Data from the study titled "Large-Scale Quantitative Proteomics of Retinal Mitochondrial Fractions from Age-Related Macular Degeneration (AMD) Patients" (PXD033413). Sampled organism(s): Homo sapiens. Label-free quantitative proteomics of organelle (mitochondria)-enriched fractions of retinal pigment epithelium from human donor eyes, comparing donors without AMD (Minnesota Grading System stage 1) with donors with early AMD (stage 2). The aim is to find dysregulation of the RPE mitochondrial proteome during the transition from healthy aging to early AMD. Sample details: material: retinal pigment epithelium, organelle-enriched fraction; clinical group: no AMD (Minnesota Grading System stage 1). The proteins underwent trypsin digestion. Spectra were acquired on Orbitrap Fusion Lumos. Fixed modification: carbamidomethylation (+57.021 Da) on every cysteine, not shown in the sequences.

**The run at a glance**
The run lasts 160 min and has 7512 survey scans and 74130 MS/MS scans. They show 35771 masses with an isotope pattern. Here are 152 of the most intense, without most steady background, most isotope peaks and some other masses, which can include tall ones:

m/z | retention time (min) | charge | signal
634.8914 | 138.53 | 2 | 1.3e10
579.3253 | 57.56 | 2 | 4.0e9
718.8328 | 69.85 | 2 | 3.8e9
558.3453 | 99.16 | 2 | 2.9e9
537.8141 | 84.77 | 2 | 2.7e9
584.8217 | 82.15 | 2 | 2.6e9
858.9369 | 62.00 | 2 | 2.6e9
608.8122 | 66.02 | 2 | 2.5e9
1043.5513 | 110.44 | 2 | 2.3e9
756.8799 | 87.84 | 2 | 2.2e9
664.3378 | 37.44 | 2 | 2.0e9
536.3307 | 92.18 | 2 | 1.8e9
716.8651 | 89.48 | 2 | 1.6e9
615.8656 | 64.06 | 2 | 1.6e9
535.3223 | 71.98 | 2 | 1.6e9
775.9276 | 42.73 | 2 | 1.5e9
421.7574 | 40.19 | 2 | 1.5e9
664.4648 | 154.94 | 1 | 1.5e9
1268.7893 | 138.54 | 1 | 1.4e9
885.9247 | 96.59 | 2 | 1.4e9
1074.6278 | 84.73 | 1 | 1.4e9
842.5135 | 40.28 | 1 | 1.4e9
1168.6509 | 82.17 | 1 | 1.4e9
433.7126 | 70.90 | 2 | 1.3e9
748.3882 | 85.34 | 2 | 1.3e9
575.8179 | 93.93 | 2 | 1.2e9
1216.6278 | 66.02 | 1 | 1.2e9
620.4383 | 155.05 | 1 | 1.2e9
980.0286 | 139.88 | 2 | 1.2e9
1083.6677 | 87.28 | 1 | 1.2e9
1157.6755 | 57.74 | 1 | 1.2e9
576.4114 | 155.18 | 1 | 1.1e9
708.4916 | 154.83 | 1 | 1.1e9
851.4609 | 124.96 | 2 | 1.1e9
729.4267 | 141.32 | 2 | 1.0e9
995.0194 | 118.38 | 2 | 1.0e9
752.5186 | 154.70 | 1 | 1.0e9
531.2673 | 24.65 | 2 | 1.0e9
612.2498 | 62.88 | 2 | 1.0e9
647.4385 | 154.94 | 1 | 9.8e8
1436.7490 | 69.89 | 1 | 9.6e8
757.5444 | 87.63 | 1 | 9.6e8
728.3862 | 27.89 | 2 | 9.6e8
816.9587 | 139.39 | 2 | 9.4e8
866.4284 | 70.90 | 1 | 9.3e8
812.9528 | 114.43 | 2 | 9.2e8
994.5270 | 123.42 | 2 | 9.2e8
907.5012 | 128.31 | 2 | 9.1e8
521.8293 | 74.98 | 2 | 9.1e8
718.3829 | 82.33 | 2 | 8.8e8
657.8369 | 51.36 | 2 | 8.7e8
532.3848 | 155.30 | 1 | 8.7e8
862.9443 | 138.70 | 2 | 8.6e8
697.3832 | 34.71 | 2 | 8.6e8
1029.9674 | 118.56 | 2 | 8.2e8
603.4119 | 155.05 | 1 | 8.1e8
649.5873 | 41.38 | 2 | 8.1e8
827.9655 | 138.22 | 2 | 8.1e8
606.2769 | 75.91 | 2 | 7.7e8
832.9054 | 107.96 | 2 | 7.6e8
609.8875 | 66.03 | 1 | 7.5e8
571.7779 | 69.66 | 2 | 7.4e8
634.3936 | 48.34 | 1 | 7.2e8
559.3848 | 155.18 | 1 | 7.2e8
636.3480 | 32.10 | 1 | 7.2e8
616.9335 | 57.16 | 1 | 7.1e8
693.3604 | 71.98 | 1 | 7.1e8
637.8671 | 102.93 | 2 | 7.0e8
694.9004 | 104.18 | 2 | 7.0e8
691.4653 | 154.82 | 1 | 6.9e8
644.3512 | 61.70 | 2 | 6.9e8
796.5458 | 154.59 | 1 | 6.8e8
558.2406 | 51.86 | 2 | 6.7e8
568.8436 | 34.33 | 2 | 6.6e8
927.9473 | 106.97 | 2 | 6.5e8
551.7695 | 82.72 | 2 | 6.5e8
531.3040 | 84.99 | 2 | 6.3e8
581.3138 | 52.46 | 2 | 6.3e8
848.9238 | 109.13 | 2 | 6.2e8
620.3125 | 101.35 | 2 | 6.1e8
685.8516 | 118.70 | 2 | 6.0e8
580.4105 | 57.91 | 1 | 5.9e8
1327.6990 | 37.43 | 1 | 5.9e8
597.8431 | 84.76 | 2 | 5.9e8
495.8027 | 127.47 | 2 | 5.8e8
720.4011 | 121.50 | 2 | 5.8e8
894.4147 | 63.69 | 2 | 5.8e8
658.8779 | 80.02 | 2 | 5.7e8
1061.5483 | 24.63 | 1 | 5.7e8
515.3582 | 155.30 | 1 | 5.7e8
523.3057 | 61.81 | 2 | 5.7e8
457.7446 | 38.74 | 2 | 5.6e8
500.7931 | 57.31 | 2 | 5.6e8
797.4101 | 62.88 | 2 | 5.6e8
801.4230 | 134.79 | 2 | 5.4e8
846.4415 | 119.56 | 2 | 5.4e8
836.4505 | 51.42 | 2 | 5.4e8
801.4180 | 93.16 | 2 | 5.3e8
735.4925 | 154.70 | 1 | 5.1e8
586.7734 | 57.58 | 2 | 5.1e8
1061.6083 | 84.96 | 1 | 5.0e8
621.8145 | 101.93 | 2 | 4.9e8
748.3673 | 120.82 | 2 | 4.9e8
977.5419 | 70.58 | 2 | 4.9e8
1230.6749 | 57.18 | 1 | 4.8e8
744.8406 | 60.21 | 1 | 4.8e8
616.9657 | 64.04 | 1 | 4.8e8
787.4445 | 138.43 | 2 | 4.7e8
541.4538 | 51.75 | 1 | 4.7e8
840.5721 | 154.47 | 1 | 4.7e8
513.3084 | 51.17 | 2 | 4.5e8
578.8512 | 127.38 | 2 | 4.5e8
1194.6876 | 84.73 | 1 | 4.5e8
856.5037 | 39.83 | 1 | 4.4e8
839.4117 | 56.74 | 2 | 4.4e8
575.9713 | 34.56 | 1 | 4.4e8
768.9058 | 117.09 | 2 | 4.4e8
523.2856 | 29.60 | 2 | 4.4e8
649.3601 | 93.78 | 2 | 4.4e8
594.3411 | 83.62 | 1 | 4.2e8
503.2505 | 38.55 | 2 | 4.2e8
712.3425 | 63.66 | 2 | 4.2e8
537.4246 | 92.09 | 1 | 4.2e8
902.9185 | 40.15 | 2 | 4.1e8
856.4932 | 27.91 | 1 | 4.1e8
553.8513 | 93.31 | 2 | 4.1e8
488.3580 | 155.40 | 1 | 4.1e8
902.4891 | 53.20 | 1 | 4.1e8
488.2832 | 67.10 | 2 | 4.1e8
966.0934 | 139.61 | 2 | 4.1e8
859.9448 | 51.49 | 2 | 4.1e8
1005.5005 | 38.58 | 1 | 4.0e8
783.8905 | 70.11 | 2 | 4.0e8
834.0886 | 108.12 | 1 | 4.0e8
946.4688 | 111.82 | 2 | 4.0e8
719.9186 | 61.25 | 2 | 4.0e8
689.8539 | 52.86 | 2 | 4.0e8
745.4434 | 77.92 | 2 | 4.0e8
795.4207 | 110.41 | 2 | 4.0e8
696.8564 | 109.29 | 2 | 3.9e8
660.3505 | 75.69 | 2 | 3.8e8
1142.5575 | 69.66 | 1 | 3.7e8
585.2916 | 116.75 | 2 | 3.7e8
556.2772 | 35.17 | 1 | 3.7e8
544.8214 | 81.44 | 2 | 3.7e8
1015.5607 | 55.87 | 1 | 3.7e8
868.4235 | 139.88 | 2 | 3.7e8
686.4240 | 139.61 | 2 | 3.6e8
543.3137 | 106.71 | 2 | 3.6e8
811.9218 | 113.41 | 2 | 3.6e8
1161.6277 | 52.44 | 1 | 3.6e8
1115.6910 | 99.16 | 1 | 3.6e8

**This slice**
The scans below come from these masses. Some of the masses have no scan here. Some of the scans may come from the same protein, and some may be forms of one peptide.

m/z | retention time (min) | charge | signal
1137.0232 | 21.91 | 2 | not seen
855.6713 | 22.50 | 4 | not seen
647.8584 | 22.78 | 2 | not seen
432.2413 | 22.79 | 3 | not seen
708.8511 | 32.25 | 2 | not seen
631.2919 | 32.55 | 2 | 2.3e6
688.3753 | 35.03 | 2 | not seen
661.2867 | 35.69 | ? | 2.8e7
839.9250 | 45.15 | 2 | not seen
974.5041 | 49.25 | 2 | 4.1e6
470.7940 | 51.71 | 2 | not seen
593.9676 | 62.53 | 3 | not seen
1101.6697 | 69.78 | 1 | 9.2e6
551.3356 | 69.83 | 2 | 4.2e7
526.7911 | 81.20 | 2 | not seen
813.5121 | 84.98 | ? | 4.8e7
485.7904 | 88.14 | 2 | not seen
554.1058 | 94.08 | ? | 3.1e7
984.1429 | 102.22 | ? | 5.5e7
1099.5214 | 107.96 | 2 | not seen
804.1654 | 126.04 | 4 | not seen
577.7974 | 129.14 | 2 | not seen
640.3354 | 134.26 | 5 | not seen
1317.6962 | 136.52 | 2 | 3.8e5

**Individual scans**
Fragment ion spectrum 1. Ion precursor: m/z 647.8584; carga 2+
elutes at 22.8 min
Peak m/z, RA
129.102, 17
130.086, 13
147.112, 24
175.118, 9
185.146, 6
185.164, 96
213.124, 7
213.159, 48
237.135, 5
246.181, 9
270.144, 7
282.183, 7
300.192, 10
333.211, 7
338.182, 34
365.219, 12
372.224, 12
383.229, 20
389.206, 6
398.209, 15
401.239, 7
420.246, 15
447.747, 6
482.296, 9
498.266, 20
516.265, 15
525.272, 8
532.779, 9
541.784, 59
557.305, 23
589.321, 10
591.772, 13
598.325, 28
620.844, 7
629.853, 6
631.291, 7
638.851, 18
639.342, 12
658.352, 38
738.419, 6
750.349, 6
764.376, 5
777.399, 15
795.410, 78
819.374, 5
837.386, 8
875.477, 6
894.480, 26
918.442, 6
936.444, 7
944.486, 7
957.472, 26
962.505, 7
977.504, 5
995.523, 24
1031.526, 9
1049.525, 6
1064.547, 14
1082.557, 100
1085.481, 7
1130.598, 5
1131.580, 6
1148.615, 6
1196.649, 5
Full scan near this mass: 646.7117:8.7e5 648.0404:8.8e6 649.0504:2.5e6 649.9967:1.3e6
Best hit: VLSTVHTHSSVK
How sure: 99%
From: Aminoacyl tRNA synthase complex-interacting multifunctional protein 2 (AIMP2, Q13155)
Identified fragments: y1 +K at 147.112, y2 +V at 246.181, y3 +S at 333.211, y4 +S at 420.246, y5 +H at 557.305, y6 +T at 658.352, y7 +H at 795.410, y7^2 at 398.209, y8 +V at 894.480, y8^2 at 447.747, y9 +T at 995.523, y9^2 at 498.266, y10 +S at 1082.557, y10^2 at 541.784, y11^2 +L at 598.325, b2 +VL at 213.159, b3 +S at 300.192, b4 +T at 401.239, b7 +VHT at 738.419, b8 +H at 875.477, b9 +S at 962.505, b10^2 +S at 525.272, b11 +V at 1148.615, y1-18 at 129.102, y1-17 at 130.086, y7-18 at 777.399, y7-18^2 at 389.206, y10-18 at 1064.547, y10-18^2 at 532.779, y11-18^2 at 589.321, b3-18 at 282.183, b4-18 at 383.229, b5-18 at 482.296, b9-18 at 944.486, b10-18 at 1031.526, b10-18^2 at 516.265, b11-18 at 1130.598, a2 at 185.164, prec-18^2 at 638.851, prec-17^2 at 639.342, int. VH at 237.135, int. TVH at 338.182

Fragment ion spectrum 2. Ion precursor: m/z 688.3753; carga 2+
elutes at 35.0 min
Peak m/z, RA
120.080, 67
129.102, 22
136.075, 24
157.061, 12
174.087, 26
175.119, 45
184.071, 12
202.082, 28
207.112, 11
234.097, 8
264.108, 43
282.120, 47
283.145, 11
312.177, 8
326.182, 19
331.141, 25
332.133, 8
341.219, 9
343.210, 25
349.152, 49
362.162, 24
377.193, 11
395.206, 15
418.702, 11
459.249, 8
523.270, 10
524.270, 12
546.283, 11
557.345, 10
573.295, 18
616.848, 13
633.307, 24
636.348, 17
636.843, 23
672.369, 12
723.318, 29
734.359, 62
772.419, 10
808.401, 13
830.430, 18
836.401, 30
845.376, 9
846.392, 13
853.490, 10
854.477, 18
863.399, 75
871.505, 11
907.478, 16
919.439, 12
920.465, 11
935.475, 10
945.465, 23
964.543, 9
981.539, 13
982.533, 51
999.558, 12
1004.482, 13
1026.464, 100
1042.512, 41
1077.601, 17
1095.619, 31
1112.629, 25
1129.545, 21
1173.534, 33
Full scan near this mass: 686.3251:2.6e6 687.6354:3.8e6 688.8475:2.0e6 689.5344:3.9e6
Best hit: SGHLQVNT(-h2o)TLPAR
How sure: 55%
Other possibilities: S(-h2o)GHLQVNTTLPAR - 15%; SGHLQVNTT(-h2o)LPAR - 5%; anything else - 25%
Same sequence; the site is what is uncertain.
From: RPE-retinal G protein-coupled receptor (RGR, P47804), if the peptide is right
Identified fragments (top candidate): y1 +R at 175.119, y3 +PA at 343.210, y5 +TL at 557.345, y8 +VNT(-h2o) at 853.490, y9 +Q at 981.539, b3 +SGH at 282.120, b4 +L at 395.206, b5 +Q at 523.270, b9 at 920.465, y3-17 at 326.182, y6-17^2 at 312.177, y10-17 at 1077.601, y12-17^2 at 636.348, b3-18 at 264.108, b4-18 at 377.193, int. LQV at 341.219

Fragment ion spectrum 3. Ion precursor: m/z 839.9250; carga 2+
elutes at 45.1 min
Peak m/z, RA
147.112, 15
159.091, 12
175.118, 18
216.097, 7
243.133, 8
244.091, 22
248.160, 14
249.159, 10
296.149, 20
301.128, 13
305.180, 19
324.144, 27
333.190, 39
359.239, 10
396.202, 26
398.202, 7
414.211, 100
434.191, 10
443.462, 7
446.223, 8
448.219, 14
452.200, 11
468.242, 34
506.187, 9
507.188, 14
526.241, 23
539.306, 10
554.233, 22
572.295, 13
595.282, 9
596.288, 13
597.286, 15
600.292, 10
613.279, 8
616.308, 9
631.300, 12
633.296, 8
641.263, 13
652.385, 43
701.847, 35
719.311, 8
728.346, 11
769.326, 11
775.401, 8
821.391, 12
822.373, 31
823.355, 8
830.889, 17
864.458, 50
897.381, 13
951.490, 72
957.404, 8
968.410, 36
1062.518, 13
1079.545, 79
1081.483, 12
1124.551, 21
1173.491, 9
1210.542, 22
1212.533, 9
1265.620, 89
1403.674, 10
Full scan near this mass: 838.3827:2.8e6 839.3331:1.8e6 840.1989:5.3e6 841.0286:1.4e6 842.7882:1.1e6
Best hit: LYHWQSPDIHQVR
How sure: 99%
From: GDP-fucose protein O-fucosyltransferase 2 (POFUT2, Q9Y2G5)
Identified fragments: y1 +R at 175.118, y4 +HQV at 539.306, y5 +I at 652.385, y7 +PD at 864.458, y8 +S at 951.490, y9 +Q at 1079.545, y10 +W at 1265.620, y11^2 +H at 701.847, b3 +LYH at 414.211, b4 +W at 600.292, b5 +Q at 728.346, y9-17 at 1062.518, b3-18 at 396.202, a2 at 249.159, a4 at 572.295, int. QS at 216.097, int. HW-28 at 296.149, int. YH at 301.128, int. HW at 324.144, int. HWQ at 452.200, imm(W) at 159.091

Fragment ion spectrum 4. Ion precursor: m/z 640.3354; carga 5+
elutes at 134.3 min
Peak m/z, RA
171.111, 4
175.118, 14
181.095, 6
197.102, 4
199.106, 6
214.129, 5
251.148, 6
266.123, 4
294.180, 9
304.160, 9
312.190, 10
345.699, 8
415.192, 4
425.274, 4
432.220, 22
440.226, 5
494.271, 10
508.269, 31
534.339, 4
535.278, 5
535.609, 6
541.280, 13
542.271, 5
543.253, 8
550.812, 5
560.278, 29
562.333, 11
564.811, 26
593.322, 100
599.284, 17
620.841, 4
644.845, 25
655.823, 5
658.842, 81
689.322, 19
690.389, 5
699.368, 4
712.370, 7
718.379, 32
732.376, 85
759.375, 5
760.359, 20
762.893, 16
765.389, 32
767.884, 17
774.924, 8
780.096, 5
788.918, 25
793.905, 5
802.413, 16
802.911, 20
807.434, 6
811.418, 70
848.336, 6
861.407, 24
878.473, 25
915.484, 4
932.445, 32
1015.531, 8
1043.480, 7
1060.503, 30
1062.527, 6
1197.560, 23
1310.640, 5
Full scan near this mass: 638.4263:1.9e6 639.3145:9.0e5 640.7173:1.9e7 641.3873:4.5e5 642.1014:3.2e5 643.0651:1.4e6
Best hit: GRPEPLDLHLGMFLPTLLHQATAEQQER
How sure: 99%
From: Isoform 2 of Peroxisomal acyl-coenzyme A oxidase 1 (ACOX1, Q15067-2) (or a close relative)
Identified fragments: y1 +R at 175.118, y2 +E at 304.160, y3 +Q at 432.220, y4 +Q at 560.278, y5 +E at 689.322, y6 +A at 760.359, y7 +T at 861.407, y8 +A at 932.445, y9 +Q at 1060.503, y10 +H at 1197.560, y10^2 at 599.284, y11 +L at 1310.640, y11^2 at 655.823, y12^2 +L at 712.370, y13^2 +T at 762.893, y14^2 +P at 811.418, y14^3 at 541.280, b2 +GR at 214.129, b4 +PE at 440.226, b7 +PLD at 765.389, b8 +L at 878.473, b9 +H at 1015.531, b9^2 at 508.269, b10^2 +L at 564.811, b11^2 +G at 593.322, b12^2 +M at 658.842, b13^2 +F at 732.376, b14^2 +L at 788.918, y3-17 at 415.192, y4-18 at 542.271, y4-17 at 543.253, y9-17 at 1043.480, y14-18^2 at 802.413, y14-17^2 at 802.911, b2-17 at 197.102, int. LG at 171.111, int. PT-18 at 181.095, int. PT at 199.106, int. LH at 251.148, int. HQ at 266.123, int. LPT-18 at 294.180, int. LPT at 312.190, int. LPTL at 425.274, int. PTLLH at 562.333, int. PTLLHQ at 690.389

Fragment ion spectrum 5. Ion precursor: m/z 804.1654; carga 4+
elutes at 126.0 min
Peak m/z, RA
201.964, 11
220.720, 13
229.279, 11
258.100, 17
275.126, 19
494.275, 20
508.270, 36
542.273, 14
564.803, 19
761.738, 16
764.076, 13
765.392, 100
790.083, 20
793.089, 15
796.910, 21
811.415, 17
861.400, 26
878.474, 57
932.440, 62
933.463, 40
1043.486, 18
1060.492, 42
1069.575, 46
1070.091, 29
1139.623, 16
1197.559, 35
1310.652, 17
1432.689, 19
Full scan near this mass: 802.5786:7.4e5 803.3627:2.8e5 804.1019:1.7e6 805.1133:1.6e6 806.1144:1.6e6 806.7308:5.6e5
Relative to scan 4, the neutral mass is about 15.99 Da heavier. Recurring here: that scan's b9^2, b10^2, y7, y8, y9, y10, y11 and y14^2. Moved by the same mass, divided by the ion's charge: that scan's b14^2 to 796.910.
Best hit: GRPEPLDLHLGM(ox)FLPTLLHQATAEQQER
How sure: 90%
From: Isoform 2 of Peroxisomal acyl-coenzyme A oxidase 1 (ACOX1, Q15067-2) (or a close relative)
Identified fragments: y7 at 861.400, y8 +A at 932.440, y9 +Q at 1060.492, y10 +H at 1197.559, y11 +L at 1310.652, y14^2 +PTL at 811.415, b7 at 765.392, b8 +L at 878.474, b9^2 +H at 508.270, b10^2 +L at 564.803, b14^2 at 796.910, y4-18 at 542.273, y9-17 at 1043.486

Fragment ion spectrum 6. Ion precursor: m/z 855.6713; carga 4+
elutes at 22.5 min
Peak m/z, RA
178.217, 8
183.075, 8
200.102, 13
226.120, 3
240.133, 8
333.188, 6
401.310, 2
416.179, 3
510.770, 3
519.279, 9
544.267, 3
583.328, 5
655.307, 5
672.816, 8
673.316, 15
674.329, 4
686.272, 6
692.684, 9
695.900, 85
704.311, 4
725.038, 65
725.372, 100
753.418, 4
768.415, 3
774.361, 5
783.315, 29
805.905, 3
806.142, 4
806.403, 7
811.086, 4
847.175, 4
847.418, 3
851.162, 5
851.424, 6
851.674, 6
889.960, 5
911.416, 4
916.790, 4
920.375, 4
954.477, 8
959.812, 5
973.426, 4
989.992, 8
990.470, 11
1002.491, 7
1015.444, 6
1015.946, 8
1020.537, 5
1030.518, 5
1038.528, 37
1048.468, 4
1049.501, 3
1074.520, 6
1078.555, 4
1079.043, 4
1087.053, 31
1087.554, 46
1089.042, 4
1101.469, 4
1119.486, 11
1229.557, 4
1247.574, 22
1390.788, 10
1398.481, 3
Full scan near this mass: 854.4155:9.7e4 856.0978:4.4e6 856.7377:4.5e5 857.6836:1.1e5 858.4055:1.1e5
Best hit: AQTDKETSEEKPPAEGSEDPKKPPRPQEGTR
How sure: 99%
From: Testis-expressed protein 2 (TEX2, Q8IWB9)
Identified fragments: y3 +GTR at 333.188, y9^2 at 519.279, y10^2 +K at 583.328, y12 +PK at 1390.788, y12^2 at 695.900, y13^2 +D at 753.418, y16^2 +GSE at 889.960, y17^2 +E at 954.477, y18^2 +A at 989.992, y19^2 +P at 1038.528, y19^3 at 692.684, y20^2 +P at 1087.053, y20^3 at 725.038, b2 +AQ at 200.102, b4 +TD at 416.179, b5 +K at 544.267, b6 +E at 673.316, b7 +T at 774.361, b10 +SEE at 1119.486, b11 +K at 1247.574, b12^2 +P at 672.816, b19^2 at 1015.444, y9-17^2 at 510.770, b2-17 at 183.075, b6-18 at 655.307, b10-18 at 1101.469, b11-18 at 1229.557, prec-18^4 at 851.162, prec-17^4 at 851.424, int. PQ at 226.120, y20^3 isotope at 725.372, prec-17^4 isotope at 851.674, b19^2 isotope at 1015.946, y20^2 isotope at 1087.554

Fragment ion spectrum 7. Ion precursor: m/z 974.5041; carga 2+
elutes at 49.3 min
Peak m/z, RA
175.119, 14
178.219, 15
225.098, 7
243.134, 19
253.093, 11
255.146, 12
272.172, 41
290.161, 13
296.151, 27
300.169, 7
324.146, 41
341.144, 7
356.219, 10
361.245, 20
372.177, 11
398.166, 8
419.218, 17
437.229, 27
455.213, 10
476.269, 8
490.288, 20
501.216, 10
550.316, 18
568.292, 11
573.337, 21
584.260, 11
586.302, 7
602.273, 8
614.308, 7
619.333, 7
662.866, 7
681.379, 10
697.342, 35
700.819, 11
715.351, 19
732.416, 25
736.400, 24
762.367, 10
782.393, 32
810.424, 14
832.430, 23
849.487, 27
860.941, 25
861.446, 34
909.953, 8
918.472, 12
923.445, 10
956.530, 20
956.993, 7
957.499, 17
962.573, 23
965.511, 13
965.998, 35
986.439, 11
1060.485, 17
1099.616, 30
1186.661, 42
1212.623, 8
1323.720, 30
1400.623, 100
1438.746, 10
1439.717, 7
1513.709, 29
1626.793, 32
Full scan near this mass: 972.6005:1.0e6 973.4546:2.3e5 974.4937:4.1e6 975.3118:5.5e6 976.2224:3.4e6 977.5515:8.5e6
Best hit: LNGPQDHSHLLYSTIPR
How sure: 99%
From: Catenin delta-1 (CTNND1, O60716)
Identified fragments: y1 +R at 175.119, y2 +P at 272.172, y5 +STI at 573.337, y6 +Y at 736.400, y7 +L at 849.487, y8 +L at 962.573, y9 +H at 1099.616, y9^2 at 550.316, y10 +S at 1186.661, y11 +H at 1323.720, y12 +D at 1438.746, y14^2 +PQ at 832.430, y15^2 +G at 860.941, b7 at 762.367, b9 +SH at 986.439, b11 +LL at 1212.623, b14^2 +YST at 782.393, y2-17 at 255.146, prec-18^2 at 965.511, prec-17^2 at 965.998, int. PQD at 341.144, int. GPQD at 398.166, y15^2 isotope at 861.446
Probably mixed in: HWILPQDYDHAQAEAR/2 at m/z 975.47, with b2 at 324.146, b3 at 437.229, y9 at 1060.485, y12 at 1400.623, y13 at 1513.709, y14 at 1626.793

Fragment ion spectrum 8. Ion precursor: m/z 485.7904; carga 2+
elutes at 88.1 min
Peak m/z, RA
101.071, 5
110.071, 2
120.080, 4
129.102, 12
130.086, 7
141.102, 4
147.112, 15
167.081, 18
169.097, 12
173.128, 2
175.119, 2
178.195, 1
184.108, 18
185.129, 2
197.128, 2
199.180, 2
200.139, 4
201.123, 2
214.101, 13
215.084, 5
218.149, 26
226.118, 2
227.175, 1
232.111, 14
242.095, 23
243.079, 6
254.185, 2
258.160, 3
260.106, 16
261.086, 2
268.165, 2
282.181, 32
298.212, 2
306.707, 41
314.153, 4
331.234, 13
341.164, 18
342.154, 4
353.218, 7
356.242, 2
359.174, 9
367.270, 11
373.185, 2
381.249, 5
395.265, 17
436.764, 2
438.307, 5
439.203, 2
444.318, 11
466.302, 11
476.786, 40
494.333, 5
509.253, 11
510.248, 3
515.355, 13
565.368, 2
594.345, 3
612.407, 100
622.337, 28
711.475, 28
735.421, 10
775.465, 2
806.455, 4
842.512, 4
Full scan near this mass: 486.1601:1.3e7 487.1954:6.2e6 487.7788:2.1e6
Best hit: QMVPALIAK
How sure: 99%
From: RPE-retinal G protein-coupled receptor (RGR, P47804)
Identified fragments: y1 +K at 147.112, y2 +A at 218.149, y3 +I at 331.234, y4 +L at 444.318, y5 +A at 515.355, y6 +P at 612.407, y6^2 at 306.707, y7 +V at 711.475, y7^2 at 356.242, y8 +M at 842.512, b2 +QM at 260.106, b3 +V at 359.174, y1-18 at 129.102, y1-17 at 130.086, y2-18 at 200.139, y2-17 at 201.123, b2-18 at 242.095, b2-17 at 243.079, b3-18 at 341.164, b4-17 at 439.203, b5-18 at 509.253, b6-18 at 622.337, b7-18 at 735.421, b8-18 at 806.455, a1 at 101.071, a2 at 232.111, prec-18^2 at 476.786, int. PA-28 at 141.102, int. PA at 169.097, int. AL at 185.129, int. VP at 197.128, int. LI-28 at 199.180, int. LI at 227.175, int. VPA at 268.165, int. PAL at 282.181, int. ALI at 298.212, int. VPAL at 381.249, int. PALI at 395.265, int. PALIA at 466.302

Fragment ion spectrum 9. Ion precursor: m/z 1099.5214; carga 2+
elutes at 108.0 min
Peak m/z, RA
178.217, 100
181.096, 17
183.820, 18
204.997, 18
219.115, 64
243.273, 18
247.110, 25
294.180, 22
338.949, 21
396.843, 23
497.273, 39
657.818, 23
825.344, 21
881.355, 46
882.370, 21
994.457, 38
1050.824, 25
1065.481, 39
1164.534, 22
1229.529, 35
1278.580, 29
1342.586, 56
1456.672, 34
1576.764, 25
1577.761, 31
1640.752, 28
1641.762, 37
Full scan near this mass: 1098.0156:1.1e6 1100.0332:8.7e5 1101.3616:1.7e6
Best hit: M(ox)VPTINAINYALGNEM(ox)VCR
How sure: 90%
From: RPE-retinal G protein-coupled receptor (RGR, P47804)
Identified fragments: y7 at 881.355, y8 +L at 994.457, y9 +A at 1065.481, y11 +NY at 1342.586, y14 +NAI at 1640.752, b2 +M(ox)V at 247.110, y11-64 at 1278.580, a2 at 219.115, int. PTINA at 497.273, y14 isotope at 1641.762

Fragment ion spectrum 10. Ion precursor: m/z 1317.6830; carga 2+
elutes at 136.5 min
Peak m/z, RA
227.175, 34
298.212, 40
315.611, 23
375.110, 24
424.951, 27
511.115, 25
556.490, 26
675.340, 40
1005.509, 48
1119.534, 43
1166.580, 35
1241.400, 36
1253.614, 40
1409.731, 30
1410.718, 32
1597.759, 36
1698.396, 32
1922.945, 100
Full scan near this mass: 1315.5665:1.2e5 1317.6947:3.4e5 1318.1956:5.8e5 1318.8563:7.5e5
Best hit: LIAVDISPVESTGVSHFATYVAAMR
How sure: 90%
From: sn-1-specific diacylglycerol lipase ABHD11 (ABHD11, Q8NFV4)
Identified fragments: y10 at 1166.580, y11 +S at 1253.614, y15 at 1597.759, y18 +PVE at 1922.945, y19^2 +S at 1005.509, y21^2 +DI at 1119.534, b2 +LI at 227.175, b3 +A at 298.212

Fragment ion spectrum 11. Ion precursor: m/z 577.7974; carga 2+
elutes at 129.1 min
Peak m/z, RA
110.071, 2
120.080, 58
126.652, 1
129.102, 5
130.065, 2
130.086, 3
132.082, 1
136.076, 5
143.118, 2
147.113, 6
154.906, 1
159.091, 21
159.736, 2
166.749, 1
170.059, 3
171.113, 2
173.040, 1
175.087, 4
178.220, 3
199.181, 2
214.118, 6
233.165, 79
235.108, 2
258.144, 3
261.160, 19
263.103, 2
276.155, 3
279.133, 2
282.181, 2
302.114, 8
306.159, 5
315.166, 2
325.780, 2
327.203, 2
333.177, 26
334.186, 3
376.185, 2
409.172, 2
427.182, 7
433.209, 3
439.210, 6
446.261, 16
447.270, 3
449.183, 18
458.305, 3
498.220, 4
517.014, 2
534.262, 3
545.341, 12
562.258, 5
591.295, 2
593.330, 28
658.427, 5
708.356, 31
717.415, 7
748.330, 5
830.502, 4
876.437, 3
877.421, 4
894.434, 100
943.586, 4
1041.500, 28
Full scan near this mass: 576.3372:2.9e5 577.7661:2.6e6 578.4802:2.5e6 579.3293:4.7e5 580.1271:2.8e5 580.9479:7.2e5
Best hit: IFWDFLGEK
How sure: 99%
From: Testis-expressed protein 2 (TEX2, Q8IWB9)
Identified fragments: y1 +K at 147.113, y2 +E at 276.155, y3 +G at 333.177, y4 +L at 446.261, y5 +F at 593.330, y6 +D at 708.356, y7 +W at 894.434, y8 +F at 1041.500, b2 +IF at 261.160, y1-18 at 129.102, y1-17 at 130.086, y2-18 at 258.144, y3-18 at 315.166, y7-17^2 at 439.210, a2 at 233.165, int. LG-28 at 143.118, int. LG at 171.113, int. DF-28 at 235.108, int. DF at 263.103, int. WD at 302.114, int. DFL at 376.185, int. DFLG at 433.209, int. FWD at 449.183, imm(F) at 120.080, imm(W) at 159.091

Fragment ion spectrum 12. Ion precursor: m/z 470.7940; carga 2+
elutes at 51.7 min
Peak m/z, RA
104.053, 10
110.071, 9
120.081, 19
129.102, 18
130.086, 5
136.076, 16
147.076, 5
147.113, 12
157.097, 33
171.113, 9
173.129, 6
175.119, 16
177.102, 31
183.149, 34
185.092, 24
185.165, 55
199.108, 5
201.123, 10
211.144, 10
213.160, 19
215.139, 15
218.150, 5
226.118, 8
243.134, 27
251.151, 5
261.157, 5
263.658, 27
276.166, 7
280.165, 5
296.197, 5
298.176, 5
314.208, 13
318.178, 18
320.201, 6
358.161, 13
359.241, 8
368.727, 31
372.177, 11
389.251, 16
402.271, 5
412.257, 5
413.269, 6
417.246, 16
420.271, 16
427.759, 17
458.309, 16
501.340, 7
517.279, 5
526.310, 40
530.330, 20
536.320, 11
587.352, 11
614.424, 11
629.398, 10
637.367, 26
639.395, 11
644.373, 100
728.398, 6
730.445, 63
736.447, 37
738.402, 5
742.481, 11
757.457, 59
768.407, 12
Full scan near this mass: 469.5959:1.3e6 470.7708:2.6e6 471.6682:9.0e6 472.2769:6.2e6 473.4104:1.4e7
Best hit: TPQIVALAK
How sure: 90%
From: Phosphatidylinositol-3,5-bisphosphate 3-phosphatase MTMR3 (MTMR3, Q13615) (or a close relative)
Identified fragments: y1 +K at 147.113, y2 +A at 218.150, y4 +AL at 402.271, y5 +V at 501.340, y6 +I at 614.424, y7 +Q at 742.481, y8^2 +P at 420.271, b2 +TP at 199.108, y1-18 at 129.102, y1-17 at 130.086, y2-17 at 201.123, y3-17 at 314.208, a2 at 171.113
Probably mixed in: SPLGEVAIR/2 at m/z 471.27, with y1 at 175.119, b2 at 185.092, b3 at 298.176, y3 at 359.241, y4 at 458.309, y5 at 587.352, y6 at 644.373, y7 at 757.457

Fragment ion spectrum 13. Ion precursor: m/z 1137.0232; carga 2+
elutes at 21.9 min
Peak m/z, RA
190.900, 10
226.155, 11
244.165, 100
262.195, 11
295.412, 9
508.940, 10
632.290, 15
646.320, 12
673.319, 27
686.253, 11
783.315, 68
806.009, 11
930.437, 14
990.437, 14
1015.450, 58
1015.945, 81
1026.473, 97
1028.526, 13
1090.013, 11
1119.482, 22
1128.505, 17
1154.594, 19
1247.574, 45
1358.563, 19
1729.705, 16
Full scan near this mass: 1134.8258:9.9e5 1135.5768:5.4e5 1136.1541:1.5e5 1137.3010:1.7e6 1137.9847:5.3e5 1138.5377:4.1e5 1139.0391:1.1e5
Compared with scan 6, the neutral mass is about 1146.62 Da lighter. The peaks in common include scan 6's b6, b10, b11 and b19^2. Shifted by that mass: scan 6's y12 to 244.165 (y2 here).
Best hit: AQTDKETSEEKPPAEGSEDPK
How sure: 90%
From: Testis-expressed protein 2 (TEX2, Q8IWB9)
Identified fragments: y2 +PK at 244.165, y6 at 632.290, y10 at 1026.473, b6 at 673.319, b9 +TSE at 990.437, b10 +E at 1119.482, b11 +K at 1247.574, b19^2 at 1015.450, y2-18 at 226.155, prec-17^2 at 1128.505, b19^2 isotope at 1015.945

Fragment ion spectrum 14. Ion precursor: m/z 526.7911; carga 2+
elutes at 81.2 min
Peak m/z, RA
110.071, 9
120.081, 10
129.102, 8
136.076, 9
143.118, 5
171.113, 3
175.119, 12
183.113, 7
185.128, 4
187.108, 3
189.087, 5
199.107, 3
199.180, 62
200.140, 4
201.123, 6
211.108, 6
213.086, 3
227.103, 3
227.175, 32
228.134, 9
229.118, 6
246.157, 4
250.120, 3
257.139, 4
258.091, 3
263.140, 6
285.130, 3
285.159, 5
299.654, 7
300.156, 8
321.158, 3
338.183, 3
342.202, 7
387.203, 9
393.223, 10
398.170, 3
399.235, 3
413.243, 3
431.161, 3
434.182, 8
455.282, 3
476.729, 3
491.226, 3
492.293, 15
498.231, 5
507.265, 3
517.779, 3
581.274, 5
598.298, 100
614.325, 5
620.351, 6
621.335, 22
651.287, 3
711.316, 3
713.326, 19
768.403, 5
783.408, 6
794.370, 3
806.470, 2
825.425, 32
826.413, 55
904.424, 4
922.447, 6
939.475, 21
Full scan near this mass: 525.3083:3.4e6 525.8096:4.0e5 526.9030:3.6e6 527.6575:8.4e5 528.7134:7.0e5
Best hit: LLLDPYYR
How sure: 85%
Other possibilities: ILLDPYYR - 15%
These differ only by I and L, which have the same mass.
From: Phosphatidylinositol-3,5-bisphosphate 3-phosphatase MTMR3 (MTMR3, Q13615) (or a close relative)
Identified fragments (top candidate): y1 +R at 175.119, y2 +Y at 338.183, y4 +PY at 598.298, y4^2 at 299.654, y5 +D at 713.326, y6 +L at 826.413, b2 +LL at 227.175, b4 +LD at 455.282, y2-17 at 321.158, y4-17 at 581.274, a2 at 199.180, int. LD-28 at 201.123, int. DP at 213.086, int. LD at 229.118, int. LLD at 342.202, imm(Y) at 136.076
Probably mixed in: LNGFEVFAR/2 at m/z 526.78, with b2 at 228.134, y2 at 246.157, y3 at 393.223, y4 at 492.293, y5 at 621.335, y6 at 768.403, y7 at 825.425, y8 at 939.475

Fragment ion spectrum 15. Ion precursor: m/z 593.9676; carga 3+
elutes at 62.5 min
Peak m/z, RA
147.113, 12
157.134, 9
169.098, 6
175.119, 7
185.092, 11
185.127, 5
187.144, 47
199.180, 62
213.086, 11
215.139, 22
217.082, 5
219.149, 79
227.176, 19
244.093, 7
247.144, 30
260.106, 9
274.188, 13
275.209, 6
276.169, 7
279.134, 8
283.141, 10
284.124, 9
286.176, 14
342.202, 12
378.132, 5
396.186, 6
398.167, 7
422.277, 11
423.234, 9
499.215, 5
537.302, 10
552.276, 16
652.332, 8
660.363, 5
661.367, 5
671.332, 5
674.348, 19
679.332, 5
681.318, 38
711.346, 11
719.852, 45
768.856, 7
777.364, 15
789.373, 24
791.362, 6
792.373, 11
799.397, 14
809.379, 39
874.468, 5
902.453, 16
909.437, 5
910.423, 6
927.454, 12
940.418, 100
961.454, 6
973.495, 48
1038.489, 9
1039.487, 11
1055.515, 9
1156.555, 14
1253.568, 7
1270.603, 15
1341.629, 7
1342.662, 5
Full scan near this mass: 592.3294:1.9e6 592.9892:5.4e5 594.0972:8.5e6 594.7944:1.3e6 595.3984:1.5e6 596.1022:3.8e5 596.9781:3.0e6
Best hit: LLDPANTQQFDDFKK
How sure: 99%
From: GATOR2 complex protein WDR59 (WDR59, Q6PJI9)
Identified fragments: y1 +K at 147.113, y2 +K at 275.209, y3 +F at 422.277, y4 +D at 537.302, y5 +D at 652.332, y6 +F at 799.397, y7 +Q at 927.454, y8 +Q at 1055.515, y9 +T at 1156.555, y10 +N at 1270.603, y11 +A at 1341.629, y11^2 at 671.332, y12^2 +P at 719.852, y13^2 +D at 777.364, b2 +LL at 227.176, b3 +D at 342.202, y7-18 at 909.437, y7-17 at 910.423, y8-17 at 1038.489, y10-17 at 1253.568, y13-17^2 at 768.856, a2 at 199.180, int. PAN at 283.141, int. DPA at 284.124, int. FDD at 378.132, int. DPAN at 398.167, y8-17 isotope at 1039.487

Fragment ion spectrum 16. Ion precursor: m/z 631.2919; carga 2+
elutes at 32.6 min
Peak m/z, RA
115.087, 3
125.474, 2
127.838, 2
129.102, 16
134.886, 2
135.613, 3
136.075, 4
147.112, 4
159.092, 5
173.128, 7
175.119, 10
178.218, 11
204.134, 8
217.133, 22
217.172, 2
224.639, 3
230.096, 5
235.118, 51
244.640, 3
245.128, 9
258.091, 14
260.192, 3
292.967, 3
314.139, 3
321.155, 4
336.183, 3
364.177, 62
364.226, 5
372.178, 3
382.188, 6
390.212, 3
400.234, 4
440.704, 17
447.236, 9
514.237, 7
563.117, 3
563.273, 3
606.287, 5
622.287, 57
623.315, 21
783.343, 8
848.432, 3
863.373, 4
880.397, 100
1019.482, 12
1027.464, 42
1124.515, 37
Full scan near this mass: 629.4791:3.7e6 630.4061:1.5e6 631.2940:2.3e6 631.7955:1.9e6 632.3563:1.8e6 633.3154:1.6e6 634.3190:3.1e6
Best hit: HPFPCPTSYR
How sure: 99%
From: NADPH--cytochrome P450 reductase (POR, P16435)
Identified fragments: y1 +R at 175.119, y5 at 623.315, y6 +C at 783.343, y7 +P at 880.397, y7^2 at 440.704, y8 +F at 1027.464, y8^2 at 514.237, y9 +P at 1124.515, b2 +HP at 235.118, b3 +F at 382.188, y2-17 at 321.155, y5-17 at 606.287, y7-17 at 863.373, b3-18 at 364.177, prec-18^2 at 622.287, int. PF-28 at 217.133, int. PC-28 at 230.096, int. PF at 245.128, int. PC at 258.091, imm(Y) at 136.075

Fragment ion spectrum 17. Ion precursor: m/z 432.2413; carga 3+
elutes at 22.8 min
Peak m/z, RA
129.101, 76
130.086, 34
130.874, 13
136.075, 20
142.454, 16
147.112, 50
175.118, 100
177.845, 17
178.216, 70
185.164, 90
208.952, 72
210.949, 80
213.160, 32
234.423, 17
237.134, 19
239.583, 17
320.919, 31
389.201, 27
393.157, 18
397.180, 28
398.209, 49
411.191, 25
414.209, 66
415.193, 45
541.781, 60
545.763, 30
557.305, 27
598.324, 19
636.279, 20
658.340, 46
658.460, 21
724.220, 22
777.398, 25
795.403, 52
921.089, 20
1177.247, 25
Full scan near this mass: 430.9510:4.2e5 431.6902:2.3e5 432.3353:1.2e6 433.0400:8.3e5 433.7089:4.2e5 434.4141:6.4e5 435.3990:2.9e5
The same neutral mass as scan 1, at another charge and at about the same time. The peaks in common include that scan's b2, y1, y5, y6, y7, y7^2, y10^2 and y11^2.
Best hit: VLSTVHTHSSVK
How sure: 99%
From: Aminoacyl tRNA synthase complex-interacting multifunctional protein 2 (AIMP2, Q13155)
Identified fragments: y1 +K at 147.112, y5 at 557.305, y6 +T at 658.340, y7 +H at 795.403, y7^2 at 398.209, y10^2 +STV at 541.781, y11^2 +L at 598.324, b2 +VL at 213.160, y1-18 at 129.101, y1-17 at 130.086, y7-18 at 777.398, y7-18^2 at 389.201, a2 at 185.164

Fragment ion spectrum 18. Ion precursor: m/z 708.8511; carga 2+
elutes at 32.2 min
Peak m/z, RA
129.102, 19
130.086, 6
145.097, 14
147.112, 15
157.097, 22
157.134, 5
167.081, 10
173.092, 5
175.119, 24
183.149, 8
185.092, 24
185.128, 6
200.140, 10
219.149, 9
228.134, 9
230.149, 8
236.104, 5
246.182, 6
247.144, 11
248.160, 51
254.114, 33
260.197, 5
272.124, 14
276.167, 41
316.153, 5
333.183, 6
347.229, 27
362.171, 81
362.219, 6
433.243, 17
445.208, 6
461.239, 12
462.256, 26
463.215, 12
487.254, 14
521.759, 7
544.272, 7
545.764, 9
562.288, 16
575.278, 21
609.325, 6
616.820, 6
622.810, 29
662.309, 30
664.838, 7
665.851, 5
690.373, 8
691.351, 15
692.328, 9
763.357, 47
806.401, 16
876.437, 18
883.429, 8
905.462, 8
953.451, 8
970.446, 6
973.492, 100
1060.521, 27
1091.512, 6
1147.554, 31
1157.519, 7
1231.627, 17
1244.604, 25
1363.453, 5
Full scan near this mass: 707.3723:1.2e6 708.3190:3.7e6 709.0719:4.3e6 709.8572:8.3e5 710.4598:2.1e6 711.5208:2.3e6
Best hit: TAPSSPLTSPSDTR
How sure: 99%
From: Testis-expressed protein 2 (TEX2, Q8IWB9)
Identified fragments: y1 +R at 175.119, y2 +T at 276.167, y5 +PSD at 575.278, y6 +S at 662.309, y7 +T at 763.357, y8 +L at 876.437, y9 +P at 973.492, y9^2 at 487.254, y10 +S at 1060.521, y11 +S at 1147.554, y12 +P at 1244.604, y12^2 at 622.810, b2 +TA at 173.092, y10-18^2 at 521.759, a2 at 145.097, int. PS-28 at 157.097, int. PS-18 at 167.081, int. PS at 185.092, int. PSS-18 at 254.114, int. PSS at 272.124

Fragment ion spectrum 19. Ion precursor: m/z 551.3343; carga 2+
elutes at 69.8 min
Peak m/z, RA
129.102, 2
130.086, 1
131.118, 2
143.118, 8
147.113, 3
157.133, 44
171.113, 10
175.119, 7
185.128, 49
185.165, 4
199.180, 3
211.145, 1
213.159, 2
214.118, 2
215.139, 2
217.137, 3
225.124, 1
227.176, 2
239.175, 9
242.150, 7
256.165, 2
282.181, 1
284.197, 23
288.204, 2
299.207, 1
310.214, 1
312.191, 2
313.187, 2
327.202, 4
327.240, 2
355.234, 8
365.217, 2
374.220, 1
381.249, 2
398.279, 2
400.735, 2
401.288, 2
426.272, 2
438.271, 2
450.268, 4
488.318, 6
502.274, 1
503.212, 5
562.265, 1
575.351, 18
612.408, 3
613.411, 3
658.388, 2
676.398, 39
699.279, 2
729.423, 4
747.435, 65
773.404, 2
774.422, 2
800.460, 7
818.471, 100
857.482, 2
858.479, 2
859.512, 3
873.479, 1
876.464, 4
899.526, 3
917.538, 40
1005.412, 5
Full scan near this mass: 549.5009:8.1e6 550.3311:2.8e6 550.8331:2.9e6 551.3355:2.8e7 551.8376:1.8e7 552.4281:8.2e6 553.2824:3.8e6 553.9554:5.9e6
Best hit: ALVAATSSLLR
How sure: 99%
From: RPE-retinal G protein-coupled receptor (RGR, P47804)
Identified fragments: y1 +R at 175.119, y2 +L at 288.204, y3 +L at 401.288, y4 +S at 488.318, y5 +S at 575.351, y6 +T at 676.398, y7 +A at 747.435, y7^2 at 374.220, y8 +A at 818.471, y9 +V at 917.538, b2 +AL at 185.128, b3 +V at 284.197, b4 +A at 355.234, b5 +A at 426.272, y6-18 at 658.388, y7-18 at 729.423, y7-18^2 at 365.217, y8-18 at 800.460, y8-18^2 at 400.735, y9-18 at 899.526, y9-18^2 at 450.268, a2 at 157.133, a4 at 327.240, a5 at 398.279, int. VA-28 at 143.118, int. VA at 171.113, int. LV-28 at 185.165, int. LL-28 at 199.180, int. LV at 213.159, int. LL at 227.176, int. VAA at 242.150

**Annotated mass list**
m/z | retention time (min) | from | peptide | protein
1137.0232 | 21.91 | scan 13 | AQTDKETSEEKPPAEGSEDPK | TEX2
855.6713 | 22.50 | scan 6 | AQTDKETSEEKPPAEGSEDPKKPPRPQEGTR | TEX2
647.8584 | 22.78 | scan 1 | VLSTVHTHSSVK | AIMP2
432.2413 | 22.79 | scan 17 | VLSTVHTHSSVK | AIMP2
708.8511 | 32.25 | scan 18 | TAPSSPLTSPSDTR | TEX2
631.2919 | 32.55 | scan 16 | HPFPCPTSYR | POR
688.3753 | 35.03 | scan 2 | SGHLQVNT(-h2o)TLPAR (uncertain) | RGR, if the peptide is right
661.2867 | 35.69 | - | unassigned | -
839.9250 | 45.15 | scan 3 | LYHWQSPDIHQVR | POFUT2
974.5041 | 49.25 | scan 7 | LNGPQDHSHLLYSTIPR | CTNND1
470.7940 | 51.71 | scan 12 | TPQIVALAK | MTMR3 (or a close relative)
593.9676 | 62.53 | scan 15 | LLDPANTQQFDDFKK | WDR59
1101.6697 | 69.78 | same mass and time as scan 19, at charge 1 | ALVAATSSLLR | RGR
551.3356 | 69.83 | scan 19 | ALVAATSSLLR | RGR
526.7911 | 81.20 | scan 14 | LLLDPYYR | MTMR3 (or a close relative)
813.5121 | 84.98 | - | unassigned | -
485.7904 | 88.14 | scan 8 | QMVPALIAK | RGR
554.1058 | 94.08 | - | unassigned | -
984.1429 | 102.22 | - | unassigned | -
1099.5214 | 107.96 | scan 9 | M(ox)VPTINAINYALGNEM(ox)VCR | RGR
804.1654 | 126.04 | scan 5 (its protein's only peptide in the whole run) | GRPEPLDLHLGM(ox)FLPTLLHQATAEQQER | ACOX1 (or a close relative) (rests on one peptide)
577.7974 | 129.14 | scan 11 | IFWDFLGEK | TEX2
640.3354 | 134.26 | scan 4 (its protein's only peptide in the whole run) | GRPEPLDLHLGMFLPTLLHQATAEQQER | ACOX1 (or a close relative) (rests on one peptide)
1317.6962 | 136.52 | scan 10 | LIAVDISPVESTGVSHFATYVAAMR | ABHD11

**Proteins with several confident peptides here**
- Scans 6, 11, 13 and 18: 4 peptides of Testis-expressed protein 2 (TEX2, Q8IWB9). These scans cover residues 262-275, 649-679 and 831-839 of its 1127 residues.
- Scans 8, 9 and 19: 3 peptides of RPE-retinal G protein-coupled receptor (RGR, P47804). These scans cover residues 69-79 and 247-274 of its 291 residues. Scan 2 may belong here too.
- Scans 12 and 14: 2 peptides of Phosphatidylinositol-3,5-bisphosphate 3-phosphatase MTMR3 (MTMR3, Q13615). These scans cover residues 420-436 of its 1198 residues. Each could also come from a close relative.